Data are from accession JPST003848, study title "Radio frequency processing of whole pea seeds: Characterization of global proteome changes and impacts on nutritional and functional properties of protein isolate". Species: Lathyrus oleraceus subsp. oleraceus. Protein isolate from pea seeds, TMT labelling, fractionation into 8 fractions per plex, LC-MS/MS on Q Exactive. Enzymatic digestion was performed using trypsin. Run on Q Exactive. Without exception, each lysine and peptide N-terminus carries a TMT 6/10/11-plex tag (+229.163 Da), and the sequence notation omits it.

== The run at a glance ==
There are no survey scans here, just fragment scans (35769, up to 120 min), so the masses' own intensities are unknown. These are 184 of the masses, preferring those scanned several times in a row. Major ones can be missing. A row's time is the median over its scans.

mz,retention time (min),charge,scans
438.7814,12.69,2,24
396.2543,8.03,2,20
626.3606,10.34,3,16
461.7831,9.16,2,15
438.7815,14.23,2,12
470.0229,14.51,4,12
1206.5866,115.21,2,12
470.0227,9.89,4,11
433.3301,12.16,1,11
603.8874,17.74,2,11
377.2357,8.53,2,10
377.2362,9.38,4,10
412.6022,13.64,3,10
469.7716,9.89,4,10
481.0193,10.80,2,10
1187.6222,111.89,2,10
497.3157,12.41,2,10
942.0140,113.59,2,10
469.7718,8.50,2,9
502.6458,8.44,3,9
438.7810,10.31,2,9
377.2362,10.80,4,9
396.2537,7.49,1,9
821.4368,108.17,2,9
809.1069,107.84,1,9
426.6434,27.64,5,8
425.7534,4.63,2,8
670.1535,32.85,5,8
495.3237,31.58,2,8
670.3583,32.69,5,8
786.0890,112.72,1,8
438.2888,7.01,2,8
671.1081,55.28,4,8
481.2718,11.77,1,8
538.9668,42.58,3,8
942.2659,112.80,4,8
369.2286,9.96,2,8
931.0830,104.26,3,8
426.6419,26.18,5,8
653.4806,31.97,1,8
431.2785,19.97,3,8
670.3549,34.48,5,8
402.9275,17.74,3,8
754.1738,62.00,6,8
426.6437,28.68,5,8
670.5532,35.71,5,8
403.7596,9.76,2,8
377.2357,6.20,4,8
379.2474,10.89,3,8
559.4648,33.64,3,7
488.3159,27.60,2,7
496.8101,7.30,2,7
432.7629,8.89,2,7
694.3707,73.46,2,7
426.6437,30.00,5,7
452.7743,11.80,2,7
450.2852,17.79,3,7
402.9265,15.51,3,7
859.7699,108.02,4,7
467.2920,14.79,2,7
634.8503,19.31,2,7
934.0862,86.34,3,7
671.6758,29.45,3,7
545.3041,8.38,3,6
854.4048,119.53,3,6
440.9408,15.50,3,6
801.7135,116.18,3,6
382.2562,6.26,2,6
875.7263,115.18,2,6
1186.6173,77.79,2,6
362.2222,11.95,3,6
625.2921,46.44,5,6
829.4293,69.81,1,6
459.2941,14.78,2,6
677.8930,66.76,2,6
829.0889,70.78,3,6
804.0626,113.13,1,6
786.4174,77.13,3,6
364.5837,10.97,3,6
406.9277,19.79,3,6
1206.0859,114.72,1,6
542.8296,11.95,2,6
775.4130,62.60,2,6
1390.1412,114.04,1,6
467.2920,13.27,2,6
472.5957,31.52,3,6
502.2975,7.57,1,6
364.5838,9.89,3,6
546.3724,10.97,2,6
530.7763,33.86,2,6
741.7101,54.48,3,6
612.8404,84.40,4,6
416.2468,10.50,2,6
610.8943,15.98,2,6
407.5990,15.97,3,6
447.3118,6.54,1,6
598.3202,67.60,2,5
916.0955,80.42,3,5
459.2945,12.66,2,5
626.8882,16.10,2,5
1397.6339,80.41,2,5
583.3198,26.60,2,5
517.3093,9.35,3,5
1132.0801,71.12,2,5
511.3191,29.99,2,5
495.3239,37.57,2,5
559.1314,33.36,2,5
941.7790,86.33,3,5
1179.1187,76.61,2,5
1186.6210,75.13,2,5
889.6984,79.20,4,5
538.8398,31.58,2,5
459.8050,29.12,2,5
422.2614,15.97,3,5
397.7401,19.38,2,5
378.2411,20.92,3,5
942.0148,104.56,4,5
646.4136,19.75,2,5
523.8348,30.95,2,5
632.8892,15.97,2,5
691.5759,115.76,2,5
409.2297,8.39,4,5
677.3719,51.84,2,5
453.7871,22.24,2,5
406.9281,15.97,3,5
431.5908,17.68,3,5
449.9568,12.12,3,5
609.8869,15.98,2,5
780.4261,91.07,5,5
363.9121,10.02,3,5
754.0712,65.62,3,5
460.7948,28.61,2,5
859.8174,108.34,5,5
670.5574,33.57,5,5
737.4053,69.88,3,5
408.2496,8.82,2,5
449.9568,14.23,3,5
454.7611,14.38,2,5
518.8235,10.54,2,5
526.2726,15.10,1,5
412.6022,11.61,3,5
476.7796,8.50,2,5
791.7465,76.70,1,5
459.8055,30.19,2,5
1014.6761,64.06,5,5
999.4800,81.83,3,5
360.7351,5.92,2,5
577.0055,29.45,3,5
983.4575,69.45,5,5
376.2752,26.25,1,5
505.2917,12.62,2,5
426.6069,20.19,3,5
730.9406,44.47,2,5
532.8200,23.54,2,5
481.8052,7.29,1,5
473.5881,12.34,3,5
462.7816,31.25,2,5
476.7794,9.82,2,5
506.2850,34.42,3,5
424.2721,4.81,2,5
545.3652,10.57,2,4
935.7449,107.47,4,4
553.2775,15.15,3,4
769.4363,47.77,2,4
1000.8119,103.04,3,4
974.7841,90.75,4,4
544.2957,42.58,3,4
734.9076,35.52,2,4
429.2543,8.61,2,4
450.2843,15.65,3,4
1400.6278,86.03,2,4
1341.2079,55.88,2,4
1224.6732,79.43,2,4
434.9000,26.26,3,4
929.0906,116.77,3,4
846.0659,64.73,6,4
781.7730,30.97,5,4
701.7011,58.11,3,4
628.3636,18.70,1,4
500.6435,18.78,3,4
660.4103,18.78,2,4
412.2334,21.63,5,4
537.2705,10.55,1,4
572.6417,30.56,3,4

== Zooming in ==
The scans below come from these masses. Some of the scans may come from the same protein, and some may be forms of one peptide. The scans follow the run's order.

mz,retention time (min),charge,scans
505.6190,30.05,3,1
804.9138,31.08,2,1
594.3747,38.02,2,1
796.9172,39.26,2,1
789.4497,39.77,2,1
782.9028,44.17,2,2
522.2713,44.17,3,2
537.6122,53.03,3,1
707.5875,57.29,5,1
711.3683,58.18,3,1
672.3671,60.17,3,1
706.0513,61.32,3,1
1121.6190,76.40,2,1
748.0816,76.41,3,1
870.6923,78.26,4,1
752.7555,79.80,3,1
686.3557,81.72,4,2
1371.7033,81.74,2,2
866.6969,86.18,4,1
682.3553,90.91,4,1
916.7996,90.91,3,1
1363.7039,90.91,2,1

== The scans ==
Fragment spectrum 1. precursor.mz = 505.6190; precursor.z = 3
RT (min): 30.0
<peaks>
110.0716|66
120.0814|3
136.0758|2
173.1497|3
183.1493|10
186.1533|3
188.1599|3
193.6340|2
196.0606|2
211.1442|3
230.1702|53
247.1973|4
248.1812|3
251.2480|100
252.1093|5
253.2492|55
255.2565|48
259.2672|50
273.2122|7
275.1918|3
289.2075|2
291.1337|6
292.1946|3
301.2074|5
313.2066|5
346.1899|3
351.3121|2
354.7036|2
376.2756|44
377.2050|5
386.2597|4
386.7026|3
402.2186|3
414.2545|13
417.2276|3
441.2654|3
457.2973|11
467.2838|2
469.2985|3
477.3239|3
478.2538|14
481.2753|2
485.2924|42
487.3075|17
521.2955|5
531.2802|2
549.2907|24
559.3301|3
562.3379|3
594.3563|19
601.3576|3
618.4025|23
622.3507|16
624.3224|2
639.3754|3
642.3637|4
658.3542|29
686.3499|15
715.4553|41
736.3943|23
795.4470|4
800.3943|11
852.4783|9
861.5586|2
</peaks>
ID: M(+15.99)TAHNPLEK (almost certain, 99%)
Protein: Late embryogenesis abundant group 1 protein (A0A8J9T0C6, Lathyrus oleraceus)
Labelled peaks: 110.0716 is immonium H, 230.1702 is tag ion, 376.2756 is y1, 377.2050 is b1, 414.2545 is b2-CH4SO, 478.2538 is b2, 485.2924 is b3-CH4SO, 487.3075 is y2-H2O, 521.2955 is a3, 531.2802 is b3-H2O, 549.2907 is b3, 618.4025 is y3, 622.3507 is b4-CH4SO, 658.3542 is a4, 686.3499 is b4, 715.4553 is y4, 736.3943 is b5-CH4SO, 800.3943 is b5

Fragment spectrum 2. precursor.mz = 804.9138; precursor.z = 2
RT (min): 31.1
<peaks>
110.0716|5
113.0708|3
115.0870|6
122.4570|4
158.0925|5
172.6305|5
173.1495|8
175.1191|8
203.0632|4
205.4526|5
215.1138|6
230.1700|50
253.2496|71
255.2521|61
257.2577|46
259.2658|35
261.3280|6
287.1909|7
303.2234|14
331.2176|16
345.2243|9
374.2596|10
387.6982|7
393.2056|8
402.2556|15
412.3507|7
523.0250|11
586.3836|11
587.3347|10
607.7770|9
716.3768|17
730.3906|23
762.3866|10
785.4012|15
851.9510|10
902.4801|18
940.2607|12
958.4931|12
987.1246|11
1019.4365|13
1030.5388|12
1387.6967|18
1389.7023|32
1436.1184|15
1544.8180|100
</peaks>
ID: TAANESVQM(+15.99)SIGR (almost certain, 99%)
Protein: Eukaryotic translation initiation factor isoform 4E (eIF4Eiso, A0EXV1)
Labelled peaks: 158.0925 is y1-NH3, 175.1191 is y1, 215.1138 is y2-NH3, 230.1700 is tag ion, 303.2234 is a1, 331.2176 is b1, 345.2243 is y3, 374.2596 is a2, 402.2556 is b2, 587.3347 is b4, 716.3768 is b5, 785.4012 is b6-H2O, 902.4801 is b7, 958.4931 is y9-CH4SO, 1030.5388 is b8

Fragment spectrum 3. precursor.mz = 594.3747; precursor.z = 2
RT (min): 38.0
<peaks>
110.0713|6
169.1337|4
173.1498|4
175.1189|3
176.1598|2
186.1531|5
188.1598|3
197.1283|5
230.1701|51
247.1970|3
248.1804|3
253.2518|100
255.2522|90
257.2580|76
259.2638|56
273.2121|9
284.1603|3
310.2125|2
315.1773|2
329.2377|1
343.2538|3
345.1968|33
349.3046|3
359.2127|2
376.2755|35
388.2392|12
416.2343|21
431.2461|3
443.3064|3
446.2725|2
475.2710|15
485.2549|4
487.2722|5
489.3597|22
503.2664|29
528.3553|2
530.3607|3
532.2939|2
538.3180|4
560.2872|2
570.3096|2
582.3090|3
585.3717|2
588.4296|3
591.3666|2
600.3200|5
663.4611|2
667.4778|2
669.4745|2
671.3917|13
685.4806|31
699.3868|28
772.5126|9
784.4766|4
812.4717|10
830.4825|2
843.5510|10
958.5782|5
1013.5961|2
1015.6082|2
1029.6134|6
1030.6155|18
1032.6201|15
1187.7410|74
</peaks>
ID: DASPVIK (almost certain, 99%)
Protein: ATP-dependent (S)-NAD(P)H-hydrate dehydratase (KIW84_014939, A0A9D5H090)
Labelled peaks: 230.1701 is tag ion, 284.1603 is SPV internal, 310.2125 is PVI internal, 345.1968 is b1, 376.2755 is y1, 388.2392 is a2, 416.2343 is b2, 475.2710 is a3, 485.2549 is b3-H2O, 489.3597 is y2, 503.2664 is b3, 582.3090 is b4-H2O, 585.3717 is precursor-H2O++, 588.4296 is y3, 600.3200 is b4, 671.3917 is a5, 685.4806 is y4, 699.3868 is b5, 772.5126 is y5, 784.4766 is a6, 812.4717 is b6, 843.5510 is y6, 1187.7410 is precursor

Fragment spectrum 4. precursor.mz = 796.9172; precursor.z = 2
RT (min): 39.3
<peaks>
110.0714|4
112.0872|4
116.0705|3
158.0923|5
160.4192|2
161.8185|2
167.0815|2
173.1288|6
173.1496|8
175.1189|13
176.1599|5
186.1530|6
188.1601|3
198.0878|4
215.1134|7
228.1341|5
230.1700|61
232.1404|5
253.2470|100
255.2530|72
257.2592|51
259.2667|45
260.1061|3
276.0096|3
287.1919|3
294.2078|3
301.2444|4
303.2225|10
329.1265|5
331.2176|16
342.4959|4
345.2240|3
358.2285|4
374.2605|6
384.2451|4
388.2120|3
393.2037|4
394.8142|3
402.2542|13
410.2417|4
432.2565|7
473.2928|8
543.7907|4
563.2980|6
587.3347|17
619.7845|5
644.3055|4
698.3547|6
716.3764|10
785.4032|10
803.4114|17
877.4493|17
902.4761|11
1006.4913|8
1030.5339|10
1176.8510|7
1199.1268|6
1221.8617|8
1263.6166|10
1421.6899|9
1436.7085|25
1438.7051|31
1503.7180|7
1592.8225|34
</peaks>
Compared with scan 2, this peptide measures about 15.99 Da lighter. Recurring here: that scan's b1, b2, b4, b5, b7, b8, y1 and y3.
ID: TAANESVQMSIGR (almost certain, 99%)
Protein: Eukaryotic translation initiation factor isoform 4E (eIF4Eiso, A0EXV1)
Labelled peaks: 112.0872 is immonium R-NH3, 158.0923 is y1-NH3, 175.1189 is y1, 215.1134 is y2-NH3, 230.1700 is tag ion, 232.1404 is y2, 303.2225 is a1, 331.2176 is b1, 345.2240 is y3, 374.2605 is a2, 384.2451 is b2-H2O, 402.2542 is b2, 432.2565 is y4, 473.2928 is b3, 563.2980 is y5, 587.3347 is b4, 716.3764 is b5, 785.4032 is b6-H2O, 803.4114 is b6, 877.4493 is y8, 902.4761 is b7, 1006.4913 is y9, 1030.5339 is b8, 1592.8225 is precursor

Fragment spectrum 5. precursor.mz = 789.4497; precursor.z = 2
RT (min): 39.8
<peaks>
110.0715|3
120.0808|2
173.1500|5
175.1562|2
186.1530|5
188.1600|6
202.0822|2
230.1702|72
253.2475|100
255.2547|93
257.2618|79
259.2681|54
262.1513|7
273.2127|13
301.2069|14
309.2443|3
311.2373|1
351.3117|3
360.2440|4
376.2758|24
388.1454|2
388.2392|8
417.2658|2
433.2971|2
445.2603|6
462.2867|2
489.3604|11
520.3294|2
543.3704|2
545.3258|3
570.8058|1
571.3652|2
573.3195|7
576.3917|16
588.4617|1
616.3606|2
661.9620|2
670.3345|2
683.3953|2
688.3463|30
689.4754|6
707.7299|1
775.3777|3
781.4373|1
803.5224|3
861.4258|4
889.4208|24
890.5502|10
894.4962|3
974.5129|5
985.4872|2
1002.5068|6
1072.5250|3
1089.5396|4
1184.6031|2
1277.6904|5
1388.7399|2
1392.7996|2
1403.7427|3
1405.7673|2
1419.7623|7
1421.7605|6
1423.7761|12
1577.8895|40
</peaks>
ID: ASGQDSNLSLK (almost certain, 99%)
Protein: ATP-dependent (S)-NAD(P)H-hydrate dehydratase (KIW84_014939, A0A9D5H090)
Labelled peaks: 230.1702 is tag ion, 273.2127 is a1, 301.2069 is b1, 360.2440 is a2, 376.2758 is y1, 388.1454 is SGQD internal, 388.2392 is b2, 417.2658 is a3, 445.2603 is b3, 489.3604 is y2, 545.3258 is a4, 573.3195 is b4, 576.3917 is y3, 670.3345 is b5-H2O, 688.3463 is b5, 689.4754 is y4, 775.3777 is b6, 803.5224 is y5, 861.4258 is a7, 889.4208 is b7, 890.5502 is y6, 974.5129 is a8, 985.4872 is b8-NH3, 1002.5068 is b8, 1089.5396 is b9, 1184.6031 is b10-H2O, 1277.6904 is y10, 1577.8895 is precursor

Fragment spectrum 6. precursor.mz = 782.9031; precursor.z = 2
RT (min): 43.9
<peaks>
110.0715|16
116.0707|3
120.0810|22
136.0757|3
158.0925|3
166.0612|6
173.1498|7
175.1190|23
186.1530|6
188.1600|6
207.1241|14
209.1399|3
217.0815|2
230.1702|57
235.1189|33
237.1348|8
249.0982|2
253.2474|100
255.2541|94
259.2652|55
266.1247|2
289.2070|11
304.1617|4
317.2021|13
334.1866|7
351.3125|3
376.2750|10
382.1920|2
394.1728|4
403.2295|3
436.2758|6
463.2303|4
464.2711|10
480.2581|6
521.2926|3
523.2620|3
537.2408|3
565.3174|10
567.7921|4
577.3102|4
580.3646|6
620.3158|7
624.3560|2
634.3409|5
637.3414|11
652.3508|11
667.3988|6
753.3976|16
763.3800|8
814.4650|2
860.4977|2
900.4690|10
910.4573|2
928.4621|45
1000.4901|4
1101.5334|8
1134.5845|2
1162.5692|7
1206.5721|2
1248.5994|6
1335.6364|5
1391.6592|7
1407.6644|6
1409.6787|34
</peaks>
ID: SFTSEFPHVER (almost certain, 99%)
Protein: Elongation factor 1-gamma (KIW84_015908, A0A9D5BRZ7)
Labelled peaks: 110.0715 is immonium H, 120.0810 is immonium F, 158.0925 is y1-NH3, 175.1190 is y1, 230.1702 is tag ion, 289.2070 is a1, 304.1617 is y2, 317.2021 is b1, 334.1866 is PHV internal, 403.2295 is y3, 436.2758 is a2, 463.2303 is PHVE internal, 464.2711 is b2, 523.2620 is y4-NH3, 565.3174 is b3, 620.3158 is y5-NH3, 624.3560 is a4, 634.3409 is b4-H2O, 637.3414 is y5, 652.3508 is b4, 763.3800 is b5-H2O, 900.4690 is a6, 910.4573 is b6-H2O, 928.4621 is b6, 1000.4901 is y8, 1101.5334 is y9, 1134.5845 is a8, 1162.5692 is b8, 1248.5994 is y10

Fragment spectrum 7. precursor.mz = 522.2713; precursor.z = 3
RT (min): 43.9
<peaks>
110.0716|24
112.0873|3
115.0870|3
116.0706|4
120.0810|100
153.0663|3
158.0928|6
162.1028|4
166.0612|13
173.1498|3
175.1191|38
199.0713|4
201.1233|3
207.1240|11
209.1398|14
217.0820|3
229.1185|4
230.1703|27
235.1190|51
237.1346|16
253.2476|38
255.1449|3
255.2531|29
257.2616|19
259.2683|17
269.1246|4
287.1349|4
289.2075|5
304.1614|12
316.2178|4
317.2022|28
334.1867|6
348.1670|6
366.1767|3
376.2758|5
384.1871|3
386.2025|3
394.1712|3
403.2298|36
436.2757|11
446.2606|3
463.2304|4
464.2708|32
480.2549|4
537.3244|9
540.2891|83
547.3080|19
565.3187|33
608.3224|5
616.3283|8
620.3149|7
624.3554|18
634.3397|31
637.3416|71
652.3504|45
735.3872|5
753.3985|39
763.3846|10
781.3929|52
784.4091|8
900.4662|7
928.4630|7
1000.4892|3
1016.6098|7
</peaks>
The same neutral mass as scan 6, at another charge and at about the same time. Recurring here: scan 6's b3, b4, b6, y1, y2, y3, y5 and y8.
ID: SFTSEFPHVER (almost certain, 99%)
Protein: Elongation factor 1-gamma (KIW84_015908, A0A9D5BRZ7)
Labelled peaks: 110.0716 is immonium H, 112.0873 is immonium R-NH3, 120.0810 is immonium F, 158.0928 is y1-NH3, 175.1191 is y1, 199.0713 is SE-H2O internal, 201.1233 is VE-CO internal, 207.1240 is PH-CO internal, 209.1398 is HV-CO internal, 217.0820 is SE internal, 229.1185 is VE internal, 230.1703 is tag ion, 235.1190 is PH internal, 237.1346 is HV internal, 287.1349 is y2-NH3, 289.2075 is a1, 304.1614 is y2, 317.2022 is b1, 334.1867 is PHV internal, 348.1670 is HVE-H2O internal, 366.1767 is HVE internal, 386.2025 is y3-NH3, 403.2298 is y3, 436.2757 is a2, 446.2606 is b2-H2O, 463.2304 is PHVE internal, 464.2708 is b2, 537.3244 is a3, 540.2891 is y4, 547.3080 is b3-H2O, 565.3187 is b3, 620.3149 is y5-NH3, 624.3554 is a4, 634.3397 is b4-H2O, 637.3416 is y5, 652.3504 is b4, 753.3985 is a5, 763.3846 is b5-H2O, 781.3929 is b5, 784.4091 is y6, 900.4662 is a6, 928.4630 is b6, 1000.4892 is y8

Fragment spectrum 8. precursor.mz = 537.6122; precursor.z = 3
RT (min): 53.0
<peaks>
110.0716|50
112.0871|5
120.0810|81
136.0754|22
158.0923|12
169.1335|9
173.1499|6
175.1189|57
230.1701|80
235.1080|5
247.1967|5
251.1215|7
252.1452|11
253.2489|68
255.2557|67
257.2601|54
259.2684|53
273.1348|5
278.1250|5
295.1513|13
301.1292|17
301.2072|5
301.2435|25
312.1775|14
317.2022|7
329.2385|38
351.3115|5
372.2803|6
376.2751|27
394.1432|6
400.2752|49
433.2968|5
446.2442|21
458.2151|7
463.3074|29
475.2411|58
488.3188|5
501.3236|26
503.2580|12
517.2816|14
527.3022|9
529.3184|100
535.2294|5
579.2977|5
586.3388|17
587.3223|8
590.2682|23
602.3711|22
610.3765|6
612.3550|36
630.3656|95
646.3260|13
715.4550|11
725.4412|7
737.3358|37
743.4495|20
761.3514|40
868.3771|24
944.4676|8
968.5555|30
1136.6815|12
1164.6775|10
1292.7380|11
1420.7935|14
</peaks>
ID: VAETLMFDYHR (almost certain, 99%)
Protein: UDP-glucuronate decarboxylase (KIW84_057832, A0A9D4X711)
Labelled peaks: 110.0716 is immonium H, 112.0871 is immonium R-NH3, 120.0810 is immonium F, 136.0754 is immonium Y, 158.0923 is y1-NH3, 175.1189 is y1, 230.1701 is tag ion, 273.1348 is YH-CO internal, 295.1513 is y2-NH3, 301.1292 is YH internal, 301.2435 is a1, 312.1775 is y2, 329.2385 is b1, 372.2803 is a2, 394.1432 is MFD internal, 400.2752 is b2, 458.2151 is y3-NH3, 475.2411 is y3, 501.3236 is a3, 529.3184 is b3, 590.2682 is y4, 602.3711 is a4, 612.3550 is b4-H2O, 630.3656 is b4, 715.4550 is a5, 725.4412 is b5-H2O, 737.3358 is y5, 743.4495 is b5, 868.3771 is y6

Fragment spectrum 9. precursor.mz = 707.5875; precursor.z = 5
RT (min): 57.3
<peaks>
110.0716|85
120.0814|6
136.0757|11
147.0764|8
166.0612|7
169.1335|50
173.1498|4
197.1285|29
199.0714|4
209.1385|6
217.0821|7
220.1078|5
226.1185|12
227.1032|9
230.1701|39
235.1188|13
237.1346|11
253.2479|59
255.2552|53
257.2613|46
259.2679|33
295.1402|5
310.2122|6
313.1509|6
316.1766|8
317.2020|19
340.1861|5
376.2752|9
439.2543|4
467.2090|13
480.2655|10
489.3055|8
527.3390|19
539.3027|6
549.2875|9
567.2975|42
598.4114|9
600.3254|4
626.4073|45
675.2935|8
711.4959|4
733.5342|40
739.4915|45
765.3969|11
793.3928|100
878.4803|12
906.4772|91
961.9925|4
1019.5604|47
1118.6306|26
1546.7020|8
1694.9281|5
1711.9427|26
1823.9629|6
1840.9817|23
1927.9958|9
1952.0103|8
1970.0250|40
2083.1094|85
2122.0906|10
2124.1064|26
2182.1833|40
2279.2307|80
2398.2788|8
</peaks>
ID: SYSPELIVHPVLEESYNVRDEDKK (almost certain, 99%)
Protein: ATP-dependent (S)-NAD(P)H-hydrate dehydratase (KIW84_014939, A0A9D5H090)
Labelled peaks: 110.0716 is immonium H, 136.0757 is immonium Y, 169.1335 is PV-CO internal, 197.1285 is PV internal, 199.0714 is ES-H2O internal, 209.1385 is VH-CO internal, 217.0821 is ES internal, 227.1032 is PE internal, 230.1701 is tag ion, 235.1188 is HP internal, 237.1346 is VH internal, 310.2122 is PVL internal, 317.2020 is b1, 340.1861 is PEL internal, 376.2752 is y1, 439.2543 is PVLE internal, 480.2655 is b2, 489.3055 is y4++, 539.3027 is a3, 549.2875 is b3-H2O, 567.2975 is b3, 733.5342 is y2, 765.3969 is a5, 793.3928 is b5, 878.4803 is a6, 906.4772 is b6, 1019.5604 is b7, 1118.6306 is b8, 1711.9427 is y10, 1823.9629 is y11-NH3, 1840.9817 is y11, 1952.0103 is y12-H2O, 1970.0250 is y12, 2083.1094 is y13, 2182.1833 is y14, 2279.2307 is y15, 2398.2788 is y16-H2O

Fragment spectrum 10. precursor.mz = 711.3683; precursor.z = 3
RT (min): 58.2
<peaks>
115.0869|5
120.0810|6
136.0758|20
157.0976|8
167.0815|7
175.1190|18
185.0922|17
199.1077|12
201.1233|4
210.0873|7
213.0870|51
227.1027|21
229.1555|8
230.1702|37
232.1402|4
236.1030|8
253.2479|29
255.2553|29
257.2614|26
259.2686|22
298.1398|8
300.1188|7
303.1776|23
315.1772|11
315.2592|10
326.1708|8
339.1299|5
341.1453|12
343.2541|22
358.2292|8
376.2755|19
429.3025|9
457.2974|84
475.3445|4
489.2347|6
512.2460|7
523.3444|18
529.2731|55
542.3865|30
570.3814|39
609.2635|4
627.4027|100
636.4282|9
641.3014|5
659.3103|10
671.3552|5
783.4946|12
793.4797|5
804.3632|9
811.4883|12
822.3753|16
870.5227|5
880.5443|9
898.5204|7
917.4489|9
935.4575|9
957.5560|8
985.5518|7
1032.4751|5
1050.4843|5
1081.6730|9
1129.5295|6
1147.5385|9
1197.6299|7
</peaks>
ID: no peptide assigned

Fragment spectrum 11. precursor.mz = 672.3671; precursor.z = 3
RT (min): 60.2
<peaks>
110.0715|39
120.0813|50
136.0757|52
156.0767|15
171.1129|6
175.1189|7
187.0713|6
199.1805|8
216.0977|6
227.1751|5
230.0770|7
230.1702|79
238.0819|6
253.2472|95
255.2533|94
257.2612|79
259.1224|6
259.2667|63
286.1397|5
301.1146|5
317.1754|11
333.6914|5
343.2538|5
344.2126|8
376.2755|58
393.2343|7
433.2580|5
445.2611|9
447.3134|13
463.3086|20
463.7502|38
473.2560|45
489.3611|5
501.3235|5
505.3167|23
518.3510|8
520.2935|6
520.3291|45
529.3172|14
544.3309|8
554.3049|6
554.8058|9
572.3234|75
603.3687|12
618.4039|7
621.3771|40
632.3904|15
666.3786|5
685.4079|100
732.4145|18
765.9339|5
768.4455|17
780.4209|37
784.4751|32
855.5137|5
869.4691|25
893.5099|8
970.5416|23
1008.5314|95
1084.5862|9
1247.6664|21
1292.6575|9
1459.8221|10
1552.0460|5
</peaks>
ID: NEVIVADNYFTGSK (almost certain, 99%)
Protein: UDP-glucuronate decarboxylase (KIW84_057832, A0A9D4X711)
Labelled peaks: 120.0813 is immonium F, 136.0757 is immonium Y, 171.1129 is VA internal, 187.0713 is AD internal, 230.0770 is DN internal, 230.1702 is tag ion, 286.1397 is VAD internal, 301.1146 is ADN internal, 344.2126 is b1, 376.2755 is y1, 445.2611 is a2, 463.3086 is y2, 473.2560 is b2, 520.3291 is y3, 544.3309 is a3, 572.3234 is b3, 603.3687 is y4-H2O, 621.3771 is y4, 685.4079 is b4, 768.4455 is y5, 784.4751 is b5, 855.5137 is b6, 970.5416 is b7, 1084.5862 is b8

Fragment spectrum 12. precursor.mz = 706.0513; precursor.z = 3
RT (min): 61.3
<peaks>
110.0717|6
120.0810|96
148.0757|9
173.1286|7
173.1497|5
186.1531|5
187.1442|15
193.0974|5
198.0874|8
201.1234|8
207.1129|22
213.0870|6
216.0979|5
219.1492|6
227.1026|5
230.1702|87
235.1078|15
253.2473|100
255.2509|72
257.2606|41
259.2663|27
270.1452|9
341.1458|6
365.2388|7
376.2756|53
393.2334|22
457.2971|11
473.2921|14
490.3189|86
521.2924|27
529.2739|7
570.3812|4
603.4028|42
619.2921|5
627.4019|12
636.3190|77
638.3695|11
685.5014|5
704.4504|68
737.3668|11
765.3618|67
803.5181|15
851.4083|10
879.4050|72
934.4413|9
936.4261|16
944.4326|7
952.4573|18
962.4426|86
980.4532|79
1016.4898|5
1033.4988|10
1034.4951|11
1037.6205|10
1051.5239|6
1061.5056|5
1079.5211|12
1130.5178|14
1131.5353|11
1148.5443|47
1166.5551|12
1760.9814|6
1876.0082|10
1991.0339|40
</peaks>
ID: YQDENTVSFVTLNK (almost certain, 99%)
Protein: Elongation factor 1-gamma (KIW84_015908, A0A9D5BRZ7)
Labelled peaks: 120.0810 is immonium F, 173.1286 is TV-CO internal, 198.0874 is NT-H2O internal, 201.1234 is TV internal, 207.1129 is SF-CO internal, 216.0979 is NT internal, 230.1702 is tag ion, 235.1078 is SF internal, 365.2388 is a1, 376.2756 is y1, 393.2334 is b1, 473.2921 is y2-NH3, 490.3189 is y2, 521.2924 is b2, 603.4028 is y3, 619.2921 is b3-NH3, 636.3190 is b3, 704.4504 is y4, 737.3668 is a4, 765.3618 is b4, 803.5181 is y5, 851.4083 is a5, 879.4050 is b5, 952.4573 is a6, 962.4426 is b6-H2O, 980.4532 is b6, 1037.6205 is y7, 1051.5239 is a7, 1061.5056 is b7-H2O, 1079.5211 is b7, 1148.5443 is b8-H2O, 1166.5551 is b8

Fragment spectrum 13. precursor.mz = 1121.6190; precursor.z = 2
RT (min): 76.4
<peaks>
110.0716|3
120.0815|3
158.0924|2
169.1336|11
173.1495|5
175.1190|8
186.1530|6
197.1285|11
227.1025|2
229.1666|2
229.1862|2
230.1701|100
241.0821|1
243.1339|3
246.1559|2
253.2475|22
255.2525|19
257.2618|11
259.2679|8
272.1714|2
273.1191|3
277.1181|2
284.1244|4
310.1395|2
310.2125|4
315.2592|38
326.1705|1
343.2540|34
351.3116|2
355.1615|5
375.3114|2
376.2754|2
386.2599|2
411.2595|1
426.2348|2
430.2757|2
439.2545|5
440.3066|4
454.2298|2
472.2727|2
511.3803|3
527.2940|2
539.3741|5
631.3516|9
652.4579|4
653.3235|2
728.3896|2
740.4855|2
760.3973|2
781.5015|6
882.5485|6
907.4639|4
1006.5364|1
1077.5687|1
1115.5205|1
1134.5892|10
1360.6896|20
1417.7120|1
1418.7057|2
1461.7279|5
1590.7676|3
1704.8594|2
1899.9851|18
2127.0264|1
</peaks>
ID: IPVLETPEGAVFESNAIAR (almost certain, 99%)
Protein: Elongation factor 1-gamma (KIW84_015908, A0A9D5BRZ7)
Labelled peaks: 120.0815 is immonium F, 158.0924 is y1-NH3, 169.1336 is PV-CO internal, 175.1190 is y1, 197.1285 is PV internal, 227.1025 is PE internal, 230.1701 is tag ion, 243.1339 is LE internal, 246.1559 is y2, 273.1191 is SNA internal, 277.1181 is FE internal, 284.1244 is PEG internal, 310.2125 is PVL internal, 315.2592 is a1, 343.2540 is b1, 355.1615 is PEGA internal, 430.2757 is y4, 439.2545 is PVLE internal, 440.3066 is b2, 454.2298 is PEGAV internal, 511.3803 is a3, 527.2940 is y5-NH3, 539.3741 is b3, 631.3516 is y6, 652.4579 is b4, 760.3973 is y7, 781.5015 is b5, 882.5485 is b6, 907.4639 is y8, 1006.5364 is y9, 1077.5687 is y10, 1134.5892 is y11, 1360.6896 is y13, 1461.7279 is y14, 1590.7676 is y15, 1899.9851 is y18

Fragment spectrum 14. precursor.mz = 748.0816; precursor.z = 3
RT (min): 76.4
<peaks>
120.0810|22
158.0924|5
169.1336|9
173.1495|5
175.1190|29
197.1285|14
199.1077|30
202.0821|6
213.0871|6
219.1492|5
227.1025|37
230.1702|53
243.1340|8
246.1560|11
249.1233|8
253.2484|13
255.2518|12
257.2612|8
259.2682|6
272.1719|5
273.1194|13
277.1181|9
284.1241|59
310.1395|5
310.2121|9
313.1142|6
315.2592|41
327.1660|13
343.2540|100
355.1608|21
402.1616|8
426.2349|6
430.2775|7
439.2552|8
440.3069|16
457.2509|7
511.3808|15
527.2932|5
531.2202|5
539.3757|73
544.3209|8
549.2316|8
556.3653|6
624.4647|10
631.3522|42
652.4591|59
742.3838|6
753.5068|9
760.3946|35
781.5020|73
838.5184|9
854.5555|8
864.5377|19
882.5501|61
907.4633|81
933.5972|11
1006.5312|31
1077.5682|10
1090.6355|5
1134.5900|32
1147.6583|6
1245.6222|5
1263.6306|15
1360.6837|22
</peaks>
The same neutral mass as scan 13, in a different charge state and at about the same time. Shared peaks include scan 13's y4, y6, y7, y8, y9, y10, y11 and y13.
ID: IPVLETPEGAVFESNAIAR (almost certain, 99%)
Protein: Elongation factor 1-gamma (KIW84_015908, A0A9D5BRZ7)
Labelled peaks: 120.0810 is immonium F, 158.0924 is y1-NH3, 169.1336 is PV-CO internal, 175.1190 is y1, 197.1285 is PV internal, 199.1077 is TP internal, 202.0821 is SN internal, 227.1025 is PE internal, 230.1702 is tag ion, 243.1340 is LE internal, 246.1560 is y2, 249.1233 is FE-CO internal, 273.1194 is SNA internal, 277.1181 is FE internal, 284.1241 is PEG internal, 310.2121 is PVL internal, 315.2592 is a1, 343.2540 is b1, 355.1608 is PEGA internal, 402.1616 is ESNA internal, 430.2775 is y4, 439.2552 is PVLE internal, 440.3069 is b2, 511.3808 is a3, 527.2932 is y5-NH3, 539.3757 is b3, 544.3209 is y5, 624.4647 is a4, 631.3522 is y6, 652.4591 is b4, 742.3838 is y7-H2O, 753.5068 is a5, 760.3946 is y7, 781.5020 is b5, 854.5555 is a6, 864.5377 is b6-H2O, 882.5501 is b6, 907.4633 is y8, 1006.5312 is y9, 1077.5682 is y10, 1090.6355 is b8-H2O, 1134.5900 is y11, 1147.6583 is b9-H2O, 1245.6222 is y12-H2O, 1263.6306 is y12, 1360.6837 is y13

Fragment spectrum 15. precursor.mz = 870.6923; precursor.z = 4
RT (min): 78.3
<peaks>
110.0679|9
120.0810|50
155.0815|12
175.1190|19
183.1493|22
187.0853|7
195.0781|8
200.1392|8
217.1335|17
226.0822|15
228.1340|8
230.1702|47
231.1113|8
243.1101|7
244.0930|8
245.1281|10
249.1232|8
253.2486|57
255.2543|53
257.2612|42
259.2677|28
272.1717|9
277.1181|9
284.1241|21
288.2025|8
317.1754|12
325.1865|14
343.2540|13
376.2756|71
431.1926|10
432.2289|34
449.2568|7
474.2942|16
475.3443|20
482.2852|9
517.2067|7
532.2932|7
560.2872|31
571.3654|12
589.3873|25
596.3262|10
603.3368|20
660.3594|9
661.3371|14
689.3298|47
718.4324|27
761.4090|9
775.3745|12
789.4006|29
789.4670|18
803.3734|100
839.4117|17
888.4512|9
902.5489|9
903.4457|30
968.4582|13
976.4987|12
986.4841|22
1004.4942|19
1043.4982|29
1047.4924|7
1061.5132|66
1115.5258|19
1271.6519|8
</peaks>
ID: LMEGENTGPINIGNPGEFTM(+15.99)TELAENVK (almost certain, 98%)
Protein: UDP-glucuronate decarboxylase (KIW84_057832, A0A9D4X711)
Labelled peaks: 120.0810 is immonium F, 230.1702 is tag ion, 284.1241 is PGE internal, 325.1865 is PIN internal, 343.2540 is b1, 376.2756 is y1, 431.1926 is PGEF internal, 474.2942 is b2, 475.3443 is y2, 589.3873 is y3, 603.3368 is b3, 660.3594 is b4, 718.4324 is y4, 761.4090 is a5, 789.4006 is b5, 789.4670 is y5, 902.5489 is y6, 903.4457 is b6, 976.4987 is a7, 986.4841 is b7-H2O, 1004.4942 is b7, 1043.4982 is b8-H2O, 1061.5132 is b8, 1271.6519 is b10

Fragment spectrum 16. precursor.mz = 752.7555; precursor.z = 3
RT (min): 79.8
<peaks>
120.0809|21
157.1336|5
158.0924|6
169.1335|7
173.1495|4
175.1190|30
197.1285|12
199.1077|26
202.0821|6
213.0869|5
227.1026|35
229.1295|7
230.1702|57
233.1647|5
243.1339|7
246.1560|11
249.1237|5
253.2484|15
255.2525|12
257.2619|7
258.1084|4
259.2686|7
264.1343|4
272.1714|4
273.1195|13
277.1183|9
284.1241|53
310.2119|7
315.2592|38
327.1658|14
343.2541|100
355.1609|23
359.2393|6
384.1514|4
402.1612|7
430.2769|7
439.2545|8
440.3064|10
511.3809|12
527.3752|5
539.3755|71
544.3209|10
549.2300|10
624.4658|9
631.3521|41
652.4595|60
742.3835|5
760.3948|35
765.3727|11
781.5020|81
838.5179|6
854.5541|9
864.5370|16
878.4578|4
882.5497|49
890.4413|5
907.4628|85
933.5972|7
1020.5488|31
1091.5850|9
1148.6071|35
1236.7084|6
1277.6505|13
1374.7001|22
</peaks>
ID: unknown

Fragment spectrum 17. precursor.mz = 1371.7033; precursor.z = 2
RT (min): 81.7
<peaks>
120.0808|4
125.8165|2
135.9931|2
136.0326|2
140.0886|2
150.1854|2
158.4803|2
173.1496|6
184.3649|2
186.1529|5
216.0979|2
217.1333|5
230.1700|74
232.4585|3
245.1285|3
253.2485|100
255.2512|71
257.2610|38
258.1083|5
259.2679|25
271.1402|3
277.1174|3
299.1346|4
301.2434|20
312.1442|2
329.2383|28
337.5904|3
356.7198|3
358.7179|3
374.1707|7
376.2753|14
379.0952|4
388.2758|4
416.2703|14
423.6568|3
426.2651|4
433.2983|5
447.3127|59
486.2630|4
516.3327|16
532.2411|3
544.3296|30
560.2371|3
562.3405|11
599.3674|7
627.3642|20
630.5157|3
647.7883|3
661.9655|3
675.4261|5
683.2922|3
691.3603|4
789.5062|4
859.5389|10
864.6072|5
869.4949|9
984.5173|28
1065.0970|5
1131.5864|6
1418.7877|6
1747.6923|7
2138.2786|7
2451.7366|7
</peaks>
ID: VSQM(+15.99)IEDFEPFEGEALLDAK (almost certain, 99%)
Protein: Elongation factor 1-gamma (KIW84_015908, A0A9D5BRZ7)
Labelled peaks: 120.0808 is immonium F, 230.1700 is tag ion, 258.1083 is GEA internal, 301.2434 is a1, 329.2383 is b1, 374.1707 is FEP internal, 376.2753 is y1, 388.2758 is a2, 416.2703 is b2, 447.3127 is y2, 516.3327 is a3, 544.3296 is b3, 560.2371 is PFEGE internal, 562.3405 is y3, 627.3642 is b4-CH4SO, 675.4261 is y4, 691.3603 is b4, 859.5389 is y6, 869.4949 is b6-CH4SO, 984.5173 is b7-CH4SO, 1131.5864 is b8-CH4SO

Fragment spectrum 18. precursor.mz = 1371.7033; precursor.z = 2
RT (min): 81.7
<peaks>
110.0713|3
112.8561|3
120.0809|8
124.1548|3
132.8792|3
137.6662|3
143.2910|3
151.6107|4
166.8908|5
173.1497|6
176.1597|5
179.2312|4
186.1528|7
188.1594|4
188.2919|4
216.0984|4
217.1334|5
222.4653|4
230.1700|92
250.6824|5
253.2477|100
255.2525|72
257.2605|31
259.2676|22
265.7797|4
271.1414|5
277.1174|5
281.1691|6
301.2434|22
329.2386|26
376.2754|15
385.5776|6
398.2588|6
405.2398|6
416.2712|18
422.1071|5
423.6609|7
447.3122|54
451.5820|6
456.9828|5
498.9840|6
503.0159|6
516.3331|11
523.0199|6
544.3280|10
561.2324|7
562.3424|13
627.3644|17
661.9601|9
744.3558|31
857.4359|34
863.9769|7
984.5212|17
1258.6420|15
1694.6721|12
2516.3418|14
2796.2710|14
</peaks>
The same precursor as scan 17 and at about the same time. Shared peaks include scan 17's b1, b2, b3, y1, y2 and y3.
ID: VSQM(+15.99)IEDFEPFEGEALLDAK (highly likely, 90%)
Protein: Elongation factor 1-gamma (KIW84_015908, A0A9D5BRZ7)
Labelled peaks: 120.0809 is immonium F, 230.1700 is tag ion, 301.2434 is a1, 329.2386 is b1, 376.2754 is y1, 398.2588 is b2-H2O, 416.2712 is b2, 447.3122 is y2, 516.3331 is a3, 544.3280 is b3, 562.3424 is y3, 627.3644 is b4-CH4SO, 984.5212 is b7-CH4SO

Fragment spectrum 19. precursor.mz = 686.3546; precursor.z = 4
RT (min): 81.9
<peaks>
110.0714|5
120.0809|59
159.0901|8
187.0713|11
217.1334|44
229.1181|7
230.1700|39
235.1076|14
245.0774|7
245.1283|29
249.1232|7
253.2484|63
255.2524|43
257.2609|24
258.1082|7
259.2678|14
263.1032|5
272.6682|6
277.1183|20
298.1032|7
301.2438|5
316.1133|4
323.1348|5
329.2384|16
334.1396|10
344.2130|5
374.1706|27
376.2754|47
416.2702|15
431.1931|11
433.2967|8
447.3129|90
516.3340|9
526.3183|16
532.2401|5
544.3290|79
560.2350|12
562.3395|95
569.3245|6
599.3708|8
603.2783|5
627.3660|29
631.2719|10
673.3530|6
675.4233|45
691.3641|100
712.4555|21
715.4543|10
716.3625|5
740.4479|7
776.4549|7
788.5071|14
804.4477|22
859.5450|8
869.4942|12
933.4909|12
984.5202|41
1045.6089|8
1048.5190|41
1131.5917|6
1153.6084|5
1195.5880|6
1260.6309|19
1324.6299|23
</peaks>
Same neutral mass as scan 17, in a different charge state and at about the same time. The peaks in common include that scan's b2, b3, b4, y1, y2, y3, y4 and y6.
ID: VSQM(+15.99)IEDFEPFEGEALLDAK (almost certain, 99%)
Protein: Elongation factor 1-gamma (KIW84_015908, A0A9D5BRZ7)
Labelled peaks: 120.0809 is immonium F, 187.0713 is EG internal, 217.1334 is PF-CO internal, 229.1181 is LD internal, 230.1700 is tag ion, 235.1076 is DF-CO internal, 245.0774 is ED internal, 245.1283 is PF internal, 249.1232 is FE-CO internal, 258.1082 is GEA internal, 263.1032 is DF internal, 272.6682 is y3-H2O++, 277.1183 is FE internal, 298.1032 is EGE-H2O internal, 301.2438 is a1, 316.1133 is EGE internal, 329.2384 is b1, 334.1396 is FEG internal, 374.1706 is FEP internal, 376.2754 is y1, 416.2702 is b2, 431.1931 is PFEG internal, 447.3129 is y2, 516.3340 is a3, 526.3183 is b3-H2O, 544.3290 is b3, 560.2350 is PFEGE internal, 562.3395 is y3, 627.3660 is b4-CH4SO, 631.2719 is PFEGEA internal, 673.3530 is b4-H2O, 675.4233 is y4, 691.3641 is b4, 740.4479 is b5-CH4SO, 776.4549 is a5, 788.5071 is y5, 804.4477 is b5, 859.5450 is y6, 869.4942 is b6-CH4SO, 933.4909 is b6, 984.5202 is b7-CH4SO, 1045.6089 is y8, 1048.5190 is b7, 1131.5917 is b8-CH4SO, 1195.5880 is b8, 1260.6309 is b9-CH4SO, 1324.6299 is b9

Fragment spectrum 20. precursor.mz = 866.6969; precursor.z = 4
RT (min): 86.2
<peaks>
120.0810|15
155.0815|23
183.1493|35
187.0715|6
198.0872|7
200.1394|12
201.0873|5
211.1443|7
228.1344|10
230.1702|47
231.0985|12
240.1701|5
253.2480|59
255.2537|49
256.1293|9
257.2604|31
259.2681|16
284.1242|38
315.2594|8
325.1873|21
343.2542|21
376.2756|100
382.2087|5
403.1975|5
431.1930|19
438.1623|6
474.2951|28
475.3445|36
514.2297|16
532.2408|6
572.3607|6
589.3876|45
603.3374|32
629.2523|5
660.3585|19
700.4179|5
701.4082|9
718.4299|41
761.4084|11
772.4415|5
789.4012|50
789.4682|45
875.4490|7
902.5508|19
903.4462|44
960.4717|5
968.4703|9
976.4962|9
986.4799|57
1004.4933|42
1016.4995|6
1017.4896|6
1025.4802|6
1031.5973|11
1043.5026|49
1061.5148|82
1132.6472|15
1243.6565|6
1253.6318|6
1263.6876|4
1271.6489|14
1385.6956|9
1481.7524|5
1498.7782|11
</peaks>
Relative to scan 15, this peptide measures about 15.98 Da lighter. Shared peaks include scan 15's b8, b10, y1, y2, y3, y4, y5 and y6.
ID: LMEGENTGPINIGNPGEFTMTELAENVK (almost certain, 99%)
Protein: UDP-glucuronate decarboxylase (KIW84_057832, A0A9D4X711)
Labelled peaks: 120.0810 is immonium F, 155.0815 is GP internal, 183.1493 is PI-CO internal, 187.0715 is EG internal, 200.1394 is IN-CO internal, 201.0873 is AE internal, 211.1443 is PI internal, 228.1344 is IN internal, 230.1702 is tag ion, 231.0985 is TE internal, 256.1293 is TGP internal, 284.1242 is PGE internal, 315.2594 is a1, 325.1873 is PIN internal, 343.2542 is b1, 376.2756 is y1, 382.2087 is GPIN internal, 431.1930 is PGEF internal, 474.2951 is b2, 475.3445 is y2, 532.2408 is PGEFT internal, 572.3607 is y3-NH3, 589.3876 is y3, 603.3374 is b3, 660.3585 is b4, 700.4179 is y4-H2O, 701.4082 is y4-NH3, 718.4299 is y4, 761.4084 is a5, 772.4415 is y5-NH3, 789.4012 is b5, 789.4682 is y5, 875.4490 is a6, 902.5508 is y6, 903.4462 is b6, 976.4962 is a7, 986.4799 is b7-H2O, 1004.4933 is b7, 1031.5973 is y7, 1043.5026 is b8-H2O, 1061.5148 is b8, 1132.6472 is y8, 1243.6565 is a10, 1253.6318 is b10-H2O, 1263.6876 is y9, 1271.6489 is b10, 1385.6956 is b11, 1481.7524 is b12-NH3, 1498.7782 is b12

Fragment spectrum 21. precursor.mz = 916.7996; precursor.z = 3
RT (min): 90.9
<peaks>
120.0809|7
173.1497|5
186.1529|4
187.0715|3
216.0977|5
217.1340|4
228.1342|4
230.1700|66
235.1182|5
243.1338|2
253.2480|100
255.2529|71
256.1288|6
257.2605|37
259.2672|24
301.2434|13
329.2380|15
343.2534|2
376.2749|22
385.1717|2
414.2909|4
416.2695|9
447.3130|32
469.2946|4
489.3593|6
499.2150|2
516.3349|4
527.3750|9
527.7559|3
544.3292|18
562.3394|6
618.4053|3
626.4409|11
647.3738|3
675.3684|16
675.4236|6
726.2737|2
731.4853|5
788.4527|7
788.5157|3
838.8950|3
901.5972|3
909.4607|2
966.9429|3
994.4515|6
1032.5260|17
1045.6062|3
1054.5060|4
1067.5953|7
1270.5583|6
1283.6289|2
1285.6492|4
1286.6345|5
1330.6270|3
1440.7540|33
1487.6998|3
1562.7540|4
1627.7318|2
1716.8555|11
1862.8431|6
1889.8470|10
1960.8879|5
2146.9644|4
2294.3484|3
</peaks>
Against scan 17, this peptide measures about 5.98 Da heavier. Shared peaks include that scan's b1, b2, b3, y1, y2, y3 and y4.
ID: VSQMIEDFEPFEGEALLDAK with a sodium ion in place of a proton (+21.982 Da); the site is not settled (highly likely, 90%)
Protein: Elongation factor 1-gamma (KIW84_015908, A0A9D5BRZ7)
Labelled peaks: 120.0809 is immonium F, 230.1700 is tag ion, 301.2434 is a1, 329.2380 is b1, 376.2749 is y1, 416.2695 is b2, 447.3130 is y2, 516.3349 is a3, 544.3292 is b3, 562.3394 is y3, 647.3738 is a4, 675.3684 is b4, 675.4236 is y4, 788.4527 is b5, 788.5157 is y5, 1032.5260 is b7, 1045.6062 is y8, 1330.6270 is b9, 1716.8555 is y13, 1889.8470 is b14, 1960.8879 is b15

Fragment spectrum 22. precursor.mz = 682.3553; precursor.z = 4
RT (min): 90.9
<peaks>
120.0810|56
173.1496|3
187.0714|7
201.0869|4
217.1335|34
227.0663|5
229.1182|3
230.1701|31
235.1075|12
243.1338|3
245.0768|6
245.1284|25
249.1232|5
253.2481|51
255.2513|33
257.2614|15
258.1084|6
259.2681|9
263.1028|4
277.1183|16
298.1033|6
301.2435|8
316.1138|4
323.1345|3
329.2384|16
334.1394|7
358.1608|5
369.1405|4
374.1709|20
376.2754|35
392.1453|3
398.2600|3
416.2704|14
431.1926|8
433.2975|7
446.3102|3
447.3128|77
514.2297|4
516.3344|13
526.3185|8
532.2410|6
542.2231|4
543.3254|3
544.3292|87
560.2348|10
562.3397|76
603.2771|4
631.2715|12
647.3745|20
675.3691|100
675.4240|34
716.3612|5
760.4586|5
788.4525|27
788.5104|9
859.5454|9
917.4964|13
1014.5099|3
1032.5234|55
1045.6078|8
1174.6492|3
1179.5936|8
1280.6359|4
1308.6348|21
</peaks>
Relative to scan 19, the neutral mass is about 16.00 Da lighter. Shared peaks include that scan's b3, y1, y2, y3, y4, y5, y6 and y8. Shifted by that mass: scan 19's b4 to 675.3691, b5 to 788.4525, b6 to 917.4964, b7 to 1032.5234, b8 to 1179.5936.
ID: VSQMIEDFEPFEGEALLDAK (almost certain, 99%)
Protein: Elongation factor 1-gamma (KIW84_015908, A0A9D5BRZ7)
Labelled peaks: 120.0810 is immonium F, 187.0714 is EG internal, 201.0869 is EA internal, 217.1335 is PF-CO internal, 227.0663 is ED-H2O internal, 229.1182 is LD internal, 230.1701 is tag ion, 235.1075 is DF-CO internal, 243.1338 is IE internal, 245.0768 is ED internal, 245.1284 is PF internal, 249.1232 is FE-CO internal, 258.1084 is GEA internal, 263.1028 is DF internal, 277.1183 is FE internal, 298.1033 is EGE-H2O internal, 301.2435 is a1, 316.1138 is EGE internal, 329.2384 is b1, 334.1394 is FEG internal, 358.1608 is IED internal, 374.1709 is FEP internal, 376.2754 is y1, 392.1453 is EDF internal, 398.2600 is b2-H2O, 416.2704 is b2, 431.1926 is PFEG internal, 447.3128 is y2, 516.3344 is a3, 526.3185 is b3-H2O, 544.3292 is b3, 560.2348 is PFEGE internal, 562.3397 is y3, 631.2715 is PFEGEA internal, 647.3745 is a4, 675.3691 is b4, 675.4240 is y4, 760.4586 is a5, 788.4525 is b5, 788.5104 is y5, 859.5454 is y6, 917.4964 is b6, 1014.5099 is b7-H2O, 1032.5234 is b7, 1045.6078 is y8, 1174.6492 is y9, 1179.5936 is b8, 1280.6359 is a9, 1308.6348 is b9

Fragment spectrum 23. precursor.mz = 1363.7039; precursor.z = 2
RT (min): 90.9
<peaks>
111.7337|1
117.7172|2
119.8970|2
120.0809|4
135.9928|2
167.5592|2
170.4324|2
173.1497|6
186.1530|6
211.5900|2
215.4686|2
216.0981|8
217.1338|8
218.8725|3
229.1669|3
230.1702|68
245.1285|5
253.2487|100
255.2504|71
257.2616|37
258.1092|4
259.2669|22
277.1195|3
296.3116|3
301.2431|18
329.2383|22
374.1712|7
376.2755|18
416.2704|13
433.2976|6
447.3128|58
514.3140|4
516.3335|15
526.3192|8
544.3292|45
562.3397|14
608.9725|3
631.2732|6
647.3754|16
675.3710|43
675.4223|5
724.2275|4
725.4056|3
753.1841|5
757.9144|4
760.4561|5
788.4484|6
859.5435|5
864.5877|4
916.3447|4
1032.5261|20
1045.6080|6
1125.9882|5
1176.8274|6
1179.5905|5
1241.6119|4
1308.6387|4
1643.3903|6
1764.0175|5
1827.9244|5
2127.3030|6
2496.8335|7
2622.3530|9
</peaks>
Same neutral mass as scan 22, at another charge and at about the same time. The peaks in common include that scan's b8, b9, y1, y2, y3, y4, y6 and y8.
ID: VSQMIEDFEPFEGEALLDAK (almost certain, 99%)
Protein: Elongation factor 1-gamma (KIW84_015908, A0A9D5BRZ7)
Labelled peaks: 120.0809 is immonium F, 230.1702 is tag ion, 258.1092 is GEA internal, 301.2431 is a1, 329.2383 is b1, 374.1712 is MIE internal, 376.2755 is y1, 416.2704 is b2, 447.3128 is y2, 516.3335 is a3, 526.3192 is b3-H2O, 544.3292 is b3, 562.3397 is y3, 631.2732 is PFEGEA internal, 647.3754 is a4, 675.3710 is b4, 675.4223 is y4, 760.4561 is a5, 788.4484 is b5, 859.5435 is y6, 1032.5261 is b7, 1045.6080 is y8, 1179.5905 is b8, 1308.6387 is b9

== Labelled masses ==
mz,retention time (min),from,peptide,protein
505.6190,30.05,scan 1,M(+15.99)TAHNPLEK,Late embryogenesis abundant group 1 protein (A0A8J9T0C6)
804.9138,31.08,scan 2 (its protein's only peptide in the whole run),TAANESVQM(+15.99)SIGR,eIF4Eiso (rests on one peptide)
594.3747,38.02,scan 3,DASPVIK,ATP-dependent (S)-NAD(P)H-hydrate dehydratase (A0A9D5H090)
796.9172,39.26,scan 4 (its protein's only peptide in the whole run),TAANESVQMSIGR,eIF4Eiso (rests on one peptide)
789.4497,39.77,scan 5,ASGQDSNLSLK,ATP-dependent (S)-NAD(P)H-hydrate dehydratase (A0A9D5H090)
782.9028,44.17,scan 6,SFTSEFPHVER,Elongation factor 1-gamma (A0A9D5BRZ7)
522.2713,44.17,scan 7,SFTSEFPHVER,Elongation factor 1-gamma (A0A9D5BRZ7)
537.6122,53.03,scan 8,VAETLMFDYHR,UDP-glucuronate decarboxylase (A0A9D4X711)
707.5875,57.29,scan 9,SYSPELIVHPVLEESYNVRDEDKK,ATP-dependent (S)-NAD(P)H-hydrate dehydratase (A0A9D5H090)
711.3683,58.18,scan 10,unknown,-
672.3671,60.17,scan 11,NEVIVADNYFTGSK,UDP-glucuronate decarboxylase (A0A9D4X711)
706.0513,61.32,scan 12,YQDENTVSFVTLNK,Elongation factor 1-gamma (A0A9D5BRZ7)
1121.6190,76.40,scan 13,IPVLETPEGAVFESNAIAR,Elongation factor 1-gamma (A0A9D5BRZ7)
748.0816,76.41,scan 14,IPVLETPEGAVFESNAIAR,Elongation factor 1-gamma (A0A9D5BRZ7)
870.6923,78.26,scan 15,LMEGENTGPINIGNPGEFTM(+15.99)TELAENVK,UDP-glucuronate decarboxylase (A0A9D4X711)
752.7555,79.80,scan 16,unknown,-
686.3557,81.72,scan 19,VSQM(+15.99)IEDFEPFEGEALLDAK,Elongation factor 1-gamma (A0A9D5BRZ7)
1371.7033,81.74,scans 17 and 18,VSQM(+15.99)IEDFEPFEGEALLDAK,Elongation factor 1-gamma (A0A9D5BRZ7)
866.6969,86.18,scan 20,LMEGENTGPINIGNPGEFTMTELAENVK,UDP-glucuronate decarboxylase (A0A9D4X711)
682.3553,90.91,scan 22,VSQMIEDFEPFEGEALLDAK,Elongation factor 1-gamma (A0A9D5BRZ7)
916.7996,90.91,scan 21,"VSQMIEDFEPFEGEALLDAK plus a sodium ion in place of a proton (+21.982 Da), site not determined",Elongation factor 1-gamma (A0A9D5BRZ7)
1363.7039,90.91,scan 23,VSQMIEDFEPFEGEALLDAK,Elongation factor 1-gamma (A0A9D5BRZ7)

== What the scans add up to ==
- Scans 3, 5 and 9: 3 peptides of ATP-dependent (S)-NAD(P)H-hydrate dehydratase (KIW84_014939, A0A9D5H090). These scans cover residues 118-148 and 313-323 of its 376 residues.
- Scans 6, 7, 12, 13, 14, 17, 18, 19, 21, 22 and 23: 4 peptides of Elongation factor 1-gamma (KIW84_015908, A0A9D5BRZ7). These scans cover residues 54-72, 177-187, 310-323 and 394-413 of its 416 residues.
- Scans 8, 11, 15 and 20: 3 peptides of UDP-glucuronate decarboxylase (KIW84_057832, A0A9D4X711). These scans cover residues 58-71, 182-192 and 257-284 of its 346 residues.